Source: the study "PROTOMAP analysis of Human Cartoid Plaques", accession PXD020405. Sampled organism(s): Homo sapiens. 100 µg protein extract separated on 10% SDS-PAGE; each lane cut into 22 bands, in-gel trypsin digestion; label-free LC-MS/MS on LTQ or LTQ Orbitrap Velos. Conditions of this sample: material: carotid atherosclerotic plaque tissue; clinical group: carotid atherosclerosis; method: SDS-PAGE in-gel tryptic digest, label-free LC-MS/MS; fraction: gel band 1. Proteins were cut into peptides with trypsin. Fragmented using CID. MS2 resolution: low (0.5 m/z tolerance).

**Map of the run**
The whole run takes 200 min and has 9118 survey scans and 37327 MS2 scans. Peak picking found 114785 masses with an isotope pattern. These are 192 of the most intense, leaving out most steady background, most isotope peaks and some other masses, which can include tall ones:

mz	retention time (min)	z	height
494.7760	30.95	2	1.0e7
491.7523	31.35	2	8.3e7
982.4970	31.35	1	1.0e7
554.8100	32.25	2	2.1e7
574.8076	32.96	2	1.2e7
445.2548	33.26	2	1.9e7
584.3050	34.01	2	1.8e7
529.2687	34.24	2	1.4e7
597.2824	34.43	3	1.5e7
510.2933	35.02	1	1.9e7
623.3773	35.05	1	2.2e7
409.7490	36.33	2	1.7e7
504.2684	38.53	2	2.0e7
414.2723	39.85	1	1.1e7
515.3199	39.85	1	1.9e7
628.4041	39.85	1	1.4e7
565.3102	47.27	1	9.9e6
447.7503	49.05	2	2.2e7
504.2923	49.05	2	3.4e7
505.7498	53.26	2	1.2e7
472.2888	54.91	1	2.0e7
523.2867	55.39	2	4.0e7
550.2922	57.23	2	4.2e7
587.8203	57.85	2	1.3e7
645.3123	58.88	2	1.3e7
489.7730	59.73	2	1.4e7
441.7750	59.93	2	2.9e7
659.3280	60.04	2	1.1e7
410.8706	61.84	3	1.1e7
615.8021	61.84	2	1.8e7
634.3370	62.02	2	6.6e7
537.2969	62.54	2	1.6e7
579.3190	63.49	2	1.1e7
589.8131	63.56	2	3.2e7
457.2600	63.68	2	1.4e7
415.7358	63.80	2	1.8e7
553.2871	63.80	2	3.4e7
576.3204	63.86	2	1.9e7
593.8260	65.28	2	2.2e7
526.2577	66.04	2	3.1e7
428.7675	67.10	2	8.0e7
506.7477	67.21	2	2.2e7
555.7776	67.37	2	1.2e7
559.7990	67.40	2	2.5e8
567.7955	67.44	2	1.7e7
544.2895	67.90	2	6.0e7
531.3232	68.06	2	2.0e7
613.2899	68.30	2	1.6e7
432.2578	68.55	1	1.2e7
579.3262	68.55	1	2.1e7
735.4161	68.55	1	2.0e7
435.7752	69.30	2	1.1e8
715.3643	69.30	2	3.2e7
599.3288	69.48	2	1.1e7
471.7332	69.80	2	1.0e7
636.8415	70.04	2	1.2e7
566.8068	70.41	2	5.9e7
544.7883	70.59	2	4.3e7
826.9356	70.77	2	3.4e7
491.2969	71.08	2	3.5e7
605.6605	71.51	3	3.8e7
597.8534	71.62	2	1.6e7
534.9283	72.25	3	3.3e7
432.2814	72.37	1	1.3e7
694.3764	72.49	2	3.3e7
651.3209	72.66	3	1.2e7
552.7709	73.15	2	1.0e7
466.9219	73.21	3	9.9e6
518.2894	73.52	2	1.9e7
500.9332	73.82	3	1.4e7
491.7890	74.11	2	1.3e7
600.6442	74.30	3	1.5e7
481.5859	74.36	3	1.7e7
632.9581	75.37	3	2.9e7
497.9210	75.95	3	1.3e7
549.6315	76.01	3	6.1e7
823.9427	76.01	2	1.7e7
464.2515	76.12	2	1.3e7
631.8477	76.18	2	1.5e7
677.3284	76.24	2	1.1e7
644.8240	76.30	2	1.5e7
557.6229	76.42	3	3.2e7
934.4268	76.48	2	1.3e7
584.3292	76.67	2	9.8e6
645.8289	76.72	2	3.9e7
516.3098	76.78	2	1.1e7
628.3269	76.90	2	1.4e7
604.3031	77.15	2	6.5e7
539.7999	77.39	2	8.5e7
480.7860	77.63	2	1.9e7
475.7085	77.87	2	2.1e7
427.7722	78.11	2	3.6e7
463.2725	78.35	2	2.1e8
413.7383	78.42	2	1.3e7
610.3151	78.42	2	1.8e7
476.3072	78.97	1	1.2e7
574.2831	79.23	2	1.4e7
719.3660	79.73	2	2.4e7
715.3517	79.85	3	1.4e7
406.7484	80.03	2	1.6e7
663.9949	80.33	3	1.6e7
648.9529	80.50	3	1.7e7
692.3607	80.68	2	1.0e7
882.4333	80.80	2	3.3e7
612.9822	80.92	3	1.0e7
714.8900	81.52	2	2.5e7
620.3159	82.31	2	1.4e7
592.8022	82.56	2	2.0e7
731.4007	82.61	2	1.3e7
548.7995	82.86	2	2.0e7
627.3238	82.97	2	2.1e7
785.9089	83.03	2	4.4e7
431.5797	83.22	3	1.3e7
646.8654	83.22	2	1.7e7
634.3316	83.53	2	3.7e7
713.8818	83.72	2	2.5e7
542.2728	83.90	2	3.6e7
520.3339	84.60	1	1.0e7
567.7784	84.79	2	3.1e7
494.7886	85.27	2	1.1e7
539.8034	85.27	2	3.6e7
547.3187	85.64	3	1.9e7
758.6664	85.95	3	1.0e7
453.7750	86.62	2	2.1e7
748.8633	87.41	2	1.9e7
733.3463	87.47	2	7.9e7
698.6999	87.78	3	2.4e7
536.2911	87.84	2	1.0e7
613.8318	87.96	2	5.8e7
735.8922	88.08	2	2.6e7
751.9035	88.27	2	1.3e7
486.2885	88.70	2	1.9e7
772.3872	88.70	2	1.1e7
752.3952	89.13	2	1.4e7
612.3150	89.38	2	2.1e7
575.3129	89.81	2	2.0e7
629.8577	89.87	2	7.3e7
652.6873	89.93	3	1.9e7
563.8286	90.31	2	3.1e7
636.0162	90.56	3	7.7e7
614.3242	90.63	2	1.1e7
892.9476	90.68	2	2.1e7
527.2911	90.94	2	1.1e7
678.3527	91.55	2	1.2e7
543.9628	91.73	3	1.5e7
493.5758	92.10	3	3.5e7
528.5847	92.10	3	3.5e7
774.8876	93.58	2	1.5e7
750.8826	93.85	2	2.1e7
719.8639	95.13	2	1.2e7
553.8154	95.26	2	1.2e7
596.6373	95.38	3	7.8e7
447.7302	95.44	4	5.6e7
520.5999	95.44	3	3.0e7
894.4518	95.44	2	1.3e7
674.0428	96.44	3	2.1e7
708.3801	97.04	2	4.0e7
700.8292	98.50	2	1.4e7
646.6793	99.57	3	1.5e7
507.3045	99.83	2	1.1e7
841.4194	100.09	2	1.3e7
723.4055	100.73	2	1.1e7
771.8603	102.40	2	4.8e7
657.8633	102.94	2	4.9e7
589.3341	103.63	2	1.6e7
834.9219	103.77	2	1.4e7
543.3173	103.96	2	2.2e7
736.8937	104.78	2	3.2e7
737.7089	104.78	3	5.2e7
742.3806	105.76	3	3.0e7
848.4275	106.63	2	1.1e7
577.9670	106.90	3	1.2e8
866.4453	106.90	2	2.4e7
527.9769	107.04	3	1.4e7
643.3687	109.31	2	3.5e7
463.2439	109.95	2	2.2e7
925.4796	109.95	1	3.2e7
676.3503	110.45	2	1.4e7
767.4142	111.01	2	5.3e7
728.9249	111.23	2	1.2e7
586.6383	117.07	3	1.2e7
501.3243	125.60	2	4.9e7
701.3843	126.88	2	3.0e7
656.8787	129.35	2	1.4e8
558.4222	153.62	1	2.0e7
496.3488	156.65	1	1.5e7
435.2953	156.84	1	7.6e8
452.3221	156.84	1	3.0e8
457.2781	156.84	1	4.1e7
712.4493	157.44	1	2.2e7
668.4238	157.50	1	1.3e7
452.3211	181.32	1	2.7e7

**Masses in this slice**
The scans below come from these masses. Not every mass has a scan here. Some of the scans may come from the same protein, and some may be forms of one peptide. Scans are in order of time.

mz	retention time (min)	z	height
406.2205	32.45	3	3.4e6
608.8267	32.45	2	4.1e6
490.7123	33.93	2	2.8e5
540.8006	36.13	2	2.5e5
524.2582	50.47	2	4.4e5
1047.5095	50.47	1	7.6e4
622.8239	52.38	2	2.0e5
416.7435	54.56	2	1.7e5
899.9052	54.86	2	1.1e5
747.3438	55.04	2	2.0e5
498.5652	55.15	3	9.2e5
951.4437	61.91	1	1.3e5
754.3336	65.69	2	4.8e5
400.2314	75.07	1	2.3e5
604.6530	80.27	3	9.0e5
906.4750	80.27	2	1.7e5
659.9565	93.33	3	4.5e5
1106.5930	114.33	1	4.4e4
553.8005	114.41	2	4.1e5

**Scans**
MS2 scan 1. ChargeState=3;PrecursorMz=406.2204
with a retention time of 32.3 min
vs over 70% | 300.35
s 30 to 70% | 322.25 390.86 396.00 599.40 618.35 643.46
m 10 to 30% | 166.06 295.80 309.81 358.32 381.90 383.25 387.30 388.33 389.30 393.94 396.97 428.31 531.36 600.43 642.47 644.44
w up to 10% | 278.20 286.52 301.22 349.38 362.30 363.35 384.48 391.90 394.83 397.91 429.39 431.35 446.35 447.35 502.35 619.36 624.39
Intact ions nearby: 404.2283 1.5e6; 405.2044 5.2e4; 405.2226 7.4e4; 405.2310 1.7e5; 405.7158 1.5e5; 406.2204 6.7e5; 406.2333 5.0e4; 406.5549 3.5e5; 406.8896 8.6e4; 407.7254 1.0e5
Match: RPGGSYPAAAAAK (probable)
Marked peaks: 300.35 -> y7(2+); 618.35 -> b6; 599.40 -> y7; 309.81 -> b6(2+); 393.94 -> b8(2+); 358.32 -> b7(2+); 381.90 -> y8(2+); 600.43 -> y7+i; 619.36 -> b6+i; 431.35 -> y5; 502.35 -> y6

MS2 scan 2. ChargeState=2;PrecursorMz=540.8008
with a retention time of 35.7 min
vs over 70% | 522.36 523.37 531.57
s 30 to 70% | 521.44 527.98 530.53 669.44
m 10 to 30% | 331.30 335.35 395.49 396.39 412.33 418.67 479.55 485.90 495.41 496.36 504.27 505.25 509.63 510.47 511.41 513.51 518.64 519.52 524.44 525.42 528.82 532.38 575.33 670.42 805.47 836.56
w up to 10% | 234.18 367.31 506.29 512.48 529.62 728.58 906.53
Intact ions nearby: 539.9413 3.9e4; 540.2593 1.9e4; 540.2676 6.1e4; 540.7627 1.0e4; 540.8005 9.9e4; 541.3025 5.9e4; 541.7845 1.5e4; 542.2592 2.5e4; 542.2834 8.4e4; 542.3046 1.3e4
Match: (+27.99)-RVQPPAQTR (possible)
Marked peaks: 531.57 -> p-H2O(2+); 669.44 -> y6; 412.33 -> b3; 670.42 -> y6+i; 335.35 -> y6(2+); 805.47 -> b7; 906.53 -> b8

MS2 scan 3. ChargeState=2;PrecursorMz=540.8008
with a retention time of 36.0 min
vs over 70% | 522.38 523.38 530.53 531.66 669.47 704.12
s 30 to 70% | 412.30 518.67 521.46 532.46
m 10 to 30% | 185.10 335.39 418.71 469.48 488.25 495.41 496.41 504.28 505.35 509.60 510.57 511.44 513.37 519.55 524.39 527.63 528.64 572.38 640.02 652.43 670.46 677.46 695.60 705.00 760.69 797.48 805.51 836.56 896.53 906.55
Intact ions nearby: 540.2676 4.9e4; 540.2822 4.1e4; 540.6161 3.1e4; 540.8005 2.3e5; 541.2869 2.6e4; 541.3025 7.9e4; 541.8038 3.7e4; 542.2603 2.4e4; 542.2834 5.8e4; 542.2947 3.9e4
Match: (+27.99)-RVQPPAQTR (likely)
Marked peaks: 531.66 -> p-H2O(2+); 669.47 -> y6; 412.30 -> b3; 670.46 -> y6+i; 335.39 -> y6(2+); 805.51 -> b7; 906.55 -> b8; 652.43 -> y6-NH3; 896.53 -> y8; 677.46 -> b6; 185.10 -> b1; 572.38 -> y5; 797.48 -> y7

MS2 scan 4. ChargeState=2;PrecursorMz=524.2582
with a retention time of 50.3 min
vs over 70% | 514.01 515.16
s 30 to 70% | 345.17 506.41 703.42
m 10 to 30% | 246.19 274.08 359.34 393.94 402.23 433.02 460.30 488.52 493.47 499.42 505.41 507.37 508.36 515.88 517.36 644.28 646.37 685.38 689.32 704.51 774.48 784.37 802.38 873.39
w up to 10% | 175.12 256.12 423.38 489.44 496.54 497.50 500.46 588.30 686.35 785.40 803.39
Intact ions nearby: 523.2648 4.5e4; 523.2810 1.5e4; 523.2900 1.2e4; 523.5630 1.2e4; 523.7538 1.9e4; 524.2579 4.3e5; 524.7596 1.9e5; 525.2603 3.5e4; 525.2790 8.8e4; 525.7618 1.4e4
Match: (+27.99)-SSAAGEGTLAR (probable)
Marked peaks: 703.42 -> y7; 345.17 -> b4; 517.36 -> y5; 246.19 -> y2 or a3; 274.08 -> b3; 784.37 -> b9-H2O; 704.51 -> y7+i; 359.34 -> y3; 873.39 -> b10; 689.32 -> b8; 802.38 -> b9; 774.48 -> y8; 402.23 -> b5; 460.30 -> y4; 685.38 -> y7-H2O; 646.37 -> y6; 423.38 -> y9(2+); 785.40 -> b9-H2O+i; 588.30 -> b7; 256.12 -> b3-H2O; 803.39 -> b9+i

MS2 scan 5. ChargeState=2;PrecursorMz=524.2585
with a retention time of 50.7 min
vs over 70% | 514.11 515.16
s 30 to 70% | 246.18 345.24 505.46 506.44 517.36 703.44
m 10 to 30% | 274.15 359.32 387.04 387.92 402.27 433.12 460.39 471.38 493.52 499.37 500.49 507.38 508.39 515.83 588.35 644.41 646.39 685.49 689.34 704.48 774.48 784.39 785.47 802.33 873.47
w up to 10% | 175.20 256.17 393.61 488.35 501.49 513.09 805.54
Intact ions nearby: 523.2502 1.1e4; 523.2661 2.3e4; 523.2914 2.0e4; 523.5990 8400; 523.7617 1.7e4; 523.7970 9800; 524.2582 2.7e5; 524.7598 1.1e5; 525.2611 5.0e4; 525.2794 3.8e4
Same precursor as scan 4 and at about the same time. Recurring here: scan 4's b9, b10, y3, y4, y5, y6, y7 and y8.
Match: (+27.99)-SSAAGEGTLAR (probable)
Marked peaks: 515.16 -> p-H2O(2+); 703.44 -> y7; 345.24 -> b4; 246.18 -> y2 or a3; 517.36 -> y5; 274.15 -> b3; 784.39 -> b9-H2O; 802.33 -> b9; 873.47 -> b10; 359.32 -> y3; 689.34 -> b8; 704.48 -> y7+i; 774.48 -> y8; 460.39 -> y4; 499.37 -> y5-H2O; 402.27 -> b5; 646.39 -> y6; 588.35 -> b7; 785.47 -> b9-H2O+i; 175.20 -> y1; 256.17 -> b3-H2O

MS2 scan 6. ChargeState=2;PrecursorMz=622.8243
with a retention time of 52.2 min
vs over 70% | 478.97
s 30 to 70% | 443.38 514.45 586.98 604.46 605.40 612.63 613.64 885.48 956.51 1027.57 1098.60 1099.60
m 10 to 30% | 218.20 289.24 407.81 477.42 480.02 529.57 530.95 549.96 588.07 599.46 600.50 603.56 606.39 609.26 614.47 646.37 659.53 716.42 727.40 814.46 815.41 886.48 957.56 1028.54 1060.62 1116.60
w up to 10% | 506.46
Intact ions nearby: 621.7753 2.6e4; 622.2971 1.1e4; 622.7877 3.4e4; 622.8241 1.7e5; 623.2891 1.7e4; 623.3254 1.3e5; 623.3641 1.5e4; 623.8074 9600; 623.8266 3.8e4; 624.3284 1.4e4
Compared with scan 1, the neutral mass is about 27.99 Da heavier. The peaks in common include that scan's y7. Moved by the same mass, divided by the ion's charge: that scan's b6 to 646.37, b8(2+) to 407.81.
Match: (+27.99)-RPGGSYPAAAAAK (likely)
Marked peaks: 478.97 -> b10(2+); 443.38 -> b9(2+); 1098.60 -> b12; 1027.57 -> b11; 956.51 -> b10; 514.45 -> b11(2+); 1099.60 -> b12+i; 885.48 -> b9; 1028.54 -> b11+i; 599.46 -> y7; 646.37 -> b6; 1060.62 -> y12; 814.46 -> b8; 957.56 -> b10+i; 886.48 -> b9+i; 549.96 -> b12(2+); 530.95 -> y12(2+); 407.81 -> b8(2+); 218.20 -> y2; 289.24 -> y3; 815.41 -> b8+i

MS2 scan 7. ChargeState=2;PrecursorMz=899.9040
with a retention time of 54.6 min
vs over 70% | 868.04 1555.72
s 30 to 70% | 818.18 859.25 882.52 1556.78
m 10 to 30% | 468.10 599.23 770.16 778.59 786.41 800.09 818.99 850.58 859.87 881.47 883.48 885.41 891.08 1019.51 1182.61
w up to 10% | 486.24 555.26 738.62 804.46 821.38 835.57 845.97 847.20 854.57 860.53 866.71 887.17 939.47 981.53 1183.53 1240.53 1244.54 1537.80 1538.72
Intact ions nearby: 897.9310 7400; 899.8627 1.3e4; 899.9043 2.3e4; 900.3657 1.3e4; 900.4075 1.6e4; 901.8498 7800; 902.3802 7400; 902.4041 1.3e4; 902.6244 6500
Match: (+27.99)-GDTTTLYSQGGHGHDPK (unlikely)
Marked peaks: 1555.72 -> b15; 1556.78 -> b15+i; 778.59 -> b15(2+); 891.08 -> p-H2O(2+); 599.23 -> b6-H2O; 786.41 -> y8-H2O; 800.09 -> y15(2+); 1182.61 -> y11; 1019.51 -> y10; 1537.80 -> b15-H2O; 804.46 -> y8; 1183.53 -> y11+i; 486.24 -> b5-H2O

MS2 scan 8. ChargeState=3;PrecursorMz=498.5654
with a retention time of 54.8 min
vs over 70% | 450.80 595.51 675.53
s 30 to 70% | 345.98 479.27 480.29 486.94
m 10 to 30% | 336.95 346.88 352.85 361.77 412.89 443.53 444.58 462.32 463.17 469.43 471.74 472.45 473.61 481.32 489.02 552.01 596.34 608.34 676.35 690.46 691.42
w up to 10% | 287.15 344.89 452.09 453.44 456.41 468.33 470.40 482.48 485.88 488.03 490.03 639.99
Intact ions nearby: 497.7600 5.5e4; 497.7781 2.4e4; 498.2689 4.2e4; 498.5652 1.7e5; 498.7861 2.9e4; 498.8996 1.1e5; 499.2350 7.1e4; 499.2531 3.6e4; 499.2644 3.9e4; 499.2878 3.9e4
Match: GSC(+57.02)SRPQLC(+57.02)VC(+71.04)R (unlikely)
Marked peaks: 450.80 -> y10(3+); 675.53 -> y10(2+); 595.51 -> y9(2+); 552.01 -> y8(2+); 608.34 -> y4; 287.15 -> b3-H2O

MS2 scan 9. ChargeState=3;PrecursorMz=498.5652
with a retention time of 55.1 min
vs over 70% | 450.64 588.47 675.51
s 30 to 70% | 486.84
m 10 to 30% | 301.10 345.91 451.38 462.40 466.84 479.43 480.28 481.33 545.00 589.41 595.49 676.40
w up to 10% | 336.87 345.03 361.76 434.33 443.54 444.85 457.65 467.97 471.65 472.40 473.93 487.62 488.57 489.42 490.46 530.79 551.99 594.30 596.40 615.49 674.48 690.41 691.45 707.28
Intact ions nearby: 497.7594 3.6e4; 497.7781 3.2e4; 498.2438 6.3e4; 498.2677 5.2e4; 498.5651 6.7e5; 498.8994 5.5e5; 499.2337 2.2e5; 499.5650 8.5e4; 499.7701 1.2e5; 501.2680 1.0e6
Match: GSC(+57.02)SR(+14.02)PQLC(+57.02)VC(+57.02)R (probable)
Marked peaks: 450.64 -> b8(2+) or y10(3+); 675.51 -> y10(2+); 595.49 -> y9(2+); 466.84 -> y7(2+); 594.30 -> y4; 434.33 -> y3; 707.28 -> y5; 530.79 -> b9(2+); 551.99 -> y8(2+)

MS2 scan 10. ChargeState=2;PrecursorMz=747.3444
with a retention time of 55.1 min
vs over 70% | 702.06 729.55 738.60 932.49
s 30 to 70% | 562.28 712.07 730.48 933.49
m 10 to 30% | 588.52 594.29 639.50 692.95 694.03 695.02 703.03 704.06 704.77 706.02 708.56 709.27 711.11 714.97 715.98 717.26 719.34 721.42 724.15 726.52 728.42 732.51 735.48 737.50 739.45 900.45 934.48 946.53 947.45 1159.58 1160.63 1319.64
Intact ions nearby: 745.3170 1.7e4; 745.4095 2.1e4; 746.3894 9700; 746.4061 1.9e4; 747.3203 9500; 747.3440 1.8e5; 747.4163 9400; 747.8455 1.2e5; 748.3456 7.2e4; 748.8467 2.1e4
Match: GSC(+71.04)SRPQLC(+57.02)VC(+57.02)R (unlikely)
Marked peaks: 932.49 -> y7; 738.60 -> p-H2O(2+); 933.49 -> y7+i; 562.28 -> b5; 1159.58 -> b10; 1319.64 -> b11; 900.45 -> b8; 594.29 -> y4; 588.52 -> y9(2+); 1160.63 -> b10+i

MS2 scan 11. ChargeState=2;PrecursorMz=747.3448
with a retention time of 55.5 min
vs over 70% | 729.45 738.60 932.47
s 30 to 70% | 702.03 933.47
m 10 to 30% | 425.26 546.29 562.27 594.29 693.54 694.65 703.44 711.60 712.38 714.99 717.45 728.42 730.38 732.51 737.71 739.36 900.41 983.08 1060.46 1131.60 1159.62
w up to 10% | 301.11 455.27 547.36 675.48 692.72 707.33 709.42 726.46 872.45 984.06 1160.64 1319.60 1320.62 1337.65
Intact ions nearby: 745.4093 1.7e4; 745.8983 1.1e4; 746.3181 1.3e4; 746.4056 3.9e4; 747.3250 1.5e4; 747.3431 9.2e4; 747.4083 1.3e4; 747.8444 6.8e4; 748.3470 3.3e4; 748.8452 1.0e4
Same neutral mass as scan 9, in a different charge state and at about the same time. A modification may sit on another residue here, which would move the fragments between the two sites. The peaks in common include scan 9's y4, y5 and y10(2+).
Match: GSC(+71.04)SRPQLC(+57.02)VC(+57.02)R (likely)
Marked peaks: 932.47 -> y7; 738.60 -> p-H2O(2+); 933.47 -> y7+i; 562.27 -> b5; 1159.62 -> b10; 594.29 -> y4; 900.41 -> b8; 1131.60 -> a10; 1060.46 -> b9; 872.45 -> a8; 1319.60 -> b11; 707.33 -> y5; 301.11 -> b3-H2O; 675.48 -> y10(2+); 1160.64 -> b10+i; 1320.62 -> b11+i

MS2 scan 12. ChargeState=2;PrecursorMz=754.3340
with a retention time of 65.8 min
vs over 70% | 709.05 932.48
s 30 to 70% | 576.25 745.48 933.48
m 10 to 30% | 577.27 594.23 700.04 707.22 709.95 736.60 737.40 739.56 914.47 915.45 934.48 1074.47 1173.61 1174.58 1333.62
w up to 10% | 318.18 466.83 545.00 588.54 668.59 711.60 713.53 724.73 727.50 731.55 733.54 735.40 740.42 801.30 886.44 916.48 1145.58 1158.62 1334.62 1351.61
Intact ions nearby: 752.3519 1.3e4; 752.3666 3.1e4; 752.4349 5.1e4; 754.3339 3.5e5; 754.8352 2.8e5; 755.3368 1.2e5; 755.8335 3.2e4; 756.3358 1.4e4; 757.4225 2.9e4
Compared with scan 9, this peptide measures about 13.98 Da heavier. The peaks in common include that scan's y4, y5 and y7(2+).
Match: (+27.99)-GSC(+57.02)SRPQLC(+57.02)VC(+57.02)R (probable)
Marked peaks: 932.48 -> y7; 933.48 -> y7+i; 745.48 -> p-H2O(2+); 576.25 -> b5; 1173.61 -> b10; 914.47 -> b8; 594.23 -> y4; 707.22 -> y5; 1333.62 -> b11; 1074.47 -> b9; 1174.58 -> b10+i; 466.83 -> y7(2+); 1145.58 -> a10; 1334.62 -> b11+i; 886.44 -> a8; 801.30 -> b7; 1158.62 -> y9-NH3; 588.54 -> y9(2+); 318.18 -> y2-NH3; 668.59 -> y10(2+); 545.00 -> y8(2+)

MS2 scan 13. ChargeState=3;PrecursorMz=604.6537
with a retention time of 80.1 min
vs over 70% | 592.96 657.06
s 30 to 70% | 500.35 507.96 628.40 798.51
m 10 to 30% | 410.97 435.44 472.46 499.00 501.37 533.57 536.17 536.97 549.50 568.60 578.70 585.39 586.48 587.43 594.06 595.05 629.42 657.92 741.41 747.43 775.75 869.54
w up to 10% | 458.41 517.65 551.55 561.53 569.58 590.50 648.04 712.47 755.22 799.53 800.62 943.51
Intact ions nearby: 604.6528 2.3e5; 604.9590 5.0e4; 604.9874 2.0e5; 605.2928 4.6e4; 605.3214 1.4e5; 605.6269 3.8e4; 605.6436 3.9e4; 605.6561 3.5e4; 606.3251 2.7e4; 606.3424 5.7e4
Match: FREQDAPVAGLQPVER (confident)
Marked peaks: 657.06 -> b12(2+); 592.96 -> b11(2+); 500.35 -> y4; 507.96 -> b9(2+); 798.51 -> y7; 628.40 -> y5; 533.57 -> y10(2+); 472.46 -> b8(2+); 501.37 -> y4+i; 747.43 -> b6; 869.54 -> y8; 629.42 -> y5+i; 435.44 -> y8(2+); 741.41 -> y6; 799.53 -> y7+i; 648.04 -> b12-H2O(2+); 755.22 -> y14(2+) or b14(2+); 943.51 -> b8

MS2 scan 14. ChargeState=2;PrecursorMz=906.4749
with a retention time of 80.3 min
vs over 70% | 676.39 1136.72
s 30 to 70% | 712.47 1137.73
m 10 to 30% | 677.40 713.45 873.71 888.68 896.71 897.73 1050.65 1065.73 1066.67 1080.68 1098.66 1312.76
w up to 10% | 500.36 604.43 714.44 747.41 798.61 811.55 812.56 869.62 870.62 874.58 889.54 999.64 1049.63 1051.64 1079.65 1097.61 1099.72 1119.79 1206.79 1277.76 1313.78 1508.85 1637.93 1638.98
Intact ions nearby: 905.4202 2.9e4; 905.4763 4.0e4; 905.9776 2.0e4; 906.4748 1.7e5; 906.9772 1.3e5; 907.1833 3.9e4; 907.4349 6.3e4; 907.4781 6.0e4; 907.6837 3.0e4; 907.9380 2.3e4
The same neutral mass as scan 13, at another charge and at about the same time. Recurring here: scan 13's b6, y4, y7 and y8.
Match: FREQDAPVAGLQPVER (probable)
Marked peaks: 1136.72 -> y11; 676.39 -> b5; 1137.73 -> y11+i; 1065.73 -> y10; 677.40 -> b5+i; 1312.76 -> b12; 1066.67 -> y10+i; 1637.93 -> b15; 869.62 -> y8; 747.41 -> b6; 1313.78 -> b12+i; 1638.98 -> b15+i; 500.36 -> y4; 798.61 -> y7; 870.62 -> y8+i; 1119.79 -> y11-NH3

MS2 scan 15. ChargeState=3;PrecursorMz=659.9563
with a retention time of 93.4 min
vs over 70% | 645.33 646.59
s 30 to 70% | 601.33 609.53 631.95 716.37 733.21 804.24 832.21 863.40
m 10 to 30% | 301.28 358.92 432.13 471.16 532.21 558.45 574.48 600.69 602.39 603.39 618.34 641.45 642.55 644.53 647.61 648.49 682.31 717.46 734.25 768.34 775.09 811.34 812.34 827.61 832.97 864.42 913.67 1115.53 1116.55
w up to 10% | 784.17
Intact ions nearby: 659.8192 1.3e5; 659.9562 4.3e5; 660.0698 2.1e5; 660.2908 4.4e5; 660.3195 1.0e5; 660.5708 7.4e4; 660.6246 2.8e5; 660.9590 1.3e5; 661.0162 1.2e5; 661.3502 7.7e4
Match: C(+71.04)EEVIPDEEFDPQNSR (unlikely)
Marked peaks: 645.33 -> b5; 601.33 -> y5; 716.37 -> y6; 631.95 -> b10(2+); 863.40 -> y7; 1115.53 -> b9; 717.46 -> y6+i; 301.28 -> y5(2+); 602.39 -> y5+i; 864.42 -> y7+i; 1116.55 -> b9+i; 558.45 -> b9(2+); 358.92 -> y6(2+); 532.21 -> b4

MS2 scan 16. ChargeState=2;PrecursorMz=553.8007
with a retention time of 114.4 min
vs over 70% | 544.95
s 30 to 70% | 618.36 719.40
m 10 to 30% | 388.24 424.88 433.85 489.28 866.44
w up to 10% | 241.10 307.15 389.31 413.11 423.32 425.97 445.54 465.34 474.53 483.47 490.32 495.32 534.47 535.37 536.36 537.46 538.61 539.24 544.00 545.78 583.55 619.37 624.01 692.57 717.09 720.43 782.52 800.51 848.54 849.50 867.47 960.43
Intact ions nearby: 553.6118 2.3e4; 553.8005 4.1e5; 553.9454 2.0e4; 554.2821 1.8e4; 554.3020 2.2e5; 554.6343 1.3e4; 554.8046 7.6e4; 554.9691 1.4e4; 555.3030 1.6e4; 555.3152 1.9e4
Match: (+27.99)-IVFTPTIC(+57.02)K (probable)
Marked peaks: 544.95 -> p-H2O(2+); 618.36 -> y5; 719.40 -> y6; 489.28 -> b4; 433.85 -> y7(2+); 866.44 -> y7; 388.24 -> b3; 424.88 -> y7-H2O(2+); 720.43 -> y6+i; 619.37 -> y5+i; 490.32 -> b4+i; 307.15 -> y2; 241.10 -> b2; 867.47 -> y7+i; 483.47 -> y8(2+); 960.43 -> b8; 782.52 -> b7-H2O; 848.54 -> y7-H2O; 800.51 -> b7; 389.31 -> b3+i

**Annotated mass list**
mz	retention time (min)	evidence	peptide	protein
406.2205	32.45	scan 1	RPGGSYPAAAAAK	LTBP2
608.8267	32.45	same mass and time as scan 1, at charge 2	RPGGSYPAAAAAK	LTBP2
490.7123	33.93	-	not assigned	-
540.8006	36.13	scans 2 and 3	(+27.99)-RVQPPAQTR (uncertain)	LTBP2, if the peptide is right
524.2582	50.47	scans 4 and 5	(+27.99)-SSAAGEGTLAR	LTBP2
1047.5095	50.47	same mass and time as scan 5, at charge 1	(+27.99)-SSAAGEGTLAR	LTBP2
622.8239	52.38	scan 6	(+27.99)-RPGGSYPAAAAAK (uncertain)	LTBP2, if the peptide is right
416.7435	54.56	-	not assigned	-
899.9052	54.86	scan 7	(+27.99)-GDTTTLYSQGGHGHDPK (only a guess)	LTBP2, if the peptide is right
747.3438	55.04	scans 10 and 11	GSC(+71.04)SRPQLC(+57.02)VC(+57.02)R (uncertain)	LTBP2, if the peptide is right
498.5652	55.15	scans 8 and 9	GSC(+57.02)SR(+14.02)PQLC(+57.02)VC(+57.02)R	LTBP2
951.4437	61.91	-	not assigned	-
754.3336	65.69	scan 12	(+27.99)-GSC(+57.02)SRPQLC(+57.02)VC(+57.02)R	LTBP2
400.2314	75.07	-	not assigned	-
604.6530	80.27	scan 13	FREQDAPVAGLQPVER	LTBP2
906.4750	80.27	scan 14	FREQDAPVAGLQPVER	LTBP2
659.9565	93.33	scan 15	C(+71.04)EEVIPDEEFDPQNSR (only a guess)	LTBP2, if the peptide is right
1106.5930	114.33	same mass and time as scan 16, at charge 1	(+27.99)-IVFTPTIC(+57.02)K	LTBP2
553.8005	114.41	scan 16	(+27.99)-IVFTPTIC(+57.02)K	LTBP2

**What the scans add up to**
- Scans 1, 4, 5, 9, 12, 13, 14 and 16: 5 peptides of Latent-transforming growth factor beta-binding protein 2 (LTBP2, Q14767). These scans cover residues 55-67, 72-87, 199-210, 249-259 and 353-361 of its 1821 residues. Scans 2, 3, 6, 7, 8, 10, 11 and 15 may belong here too.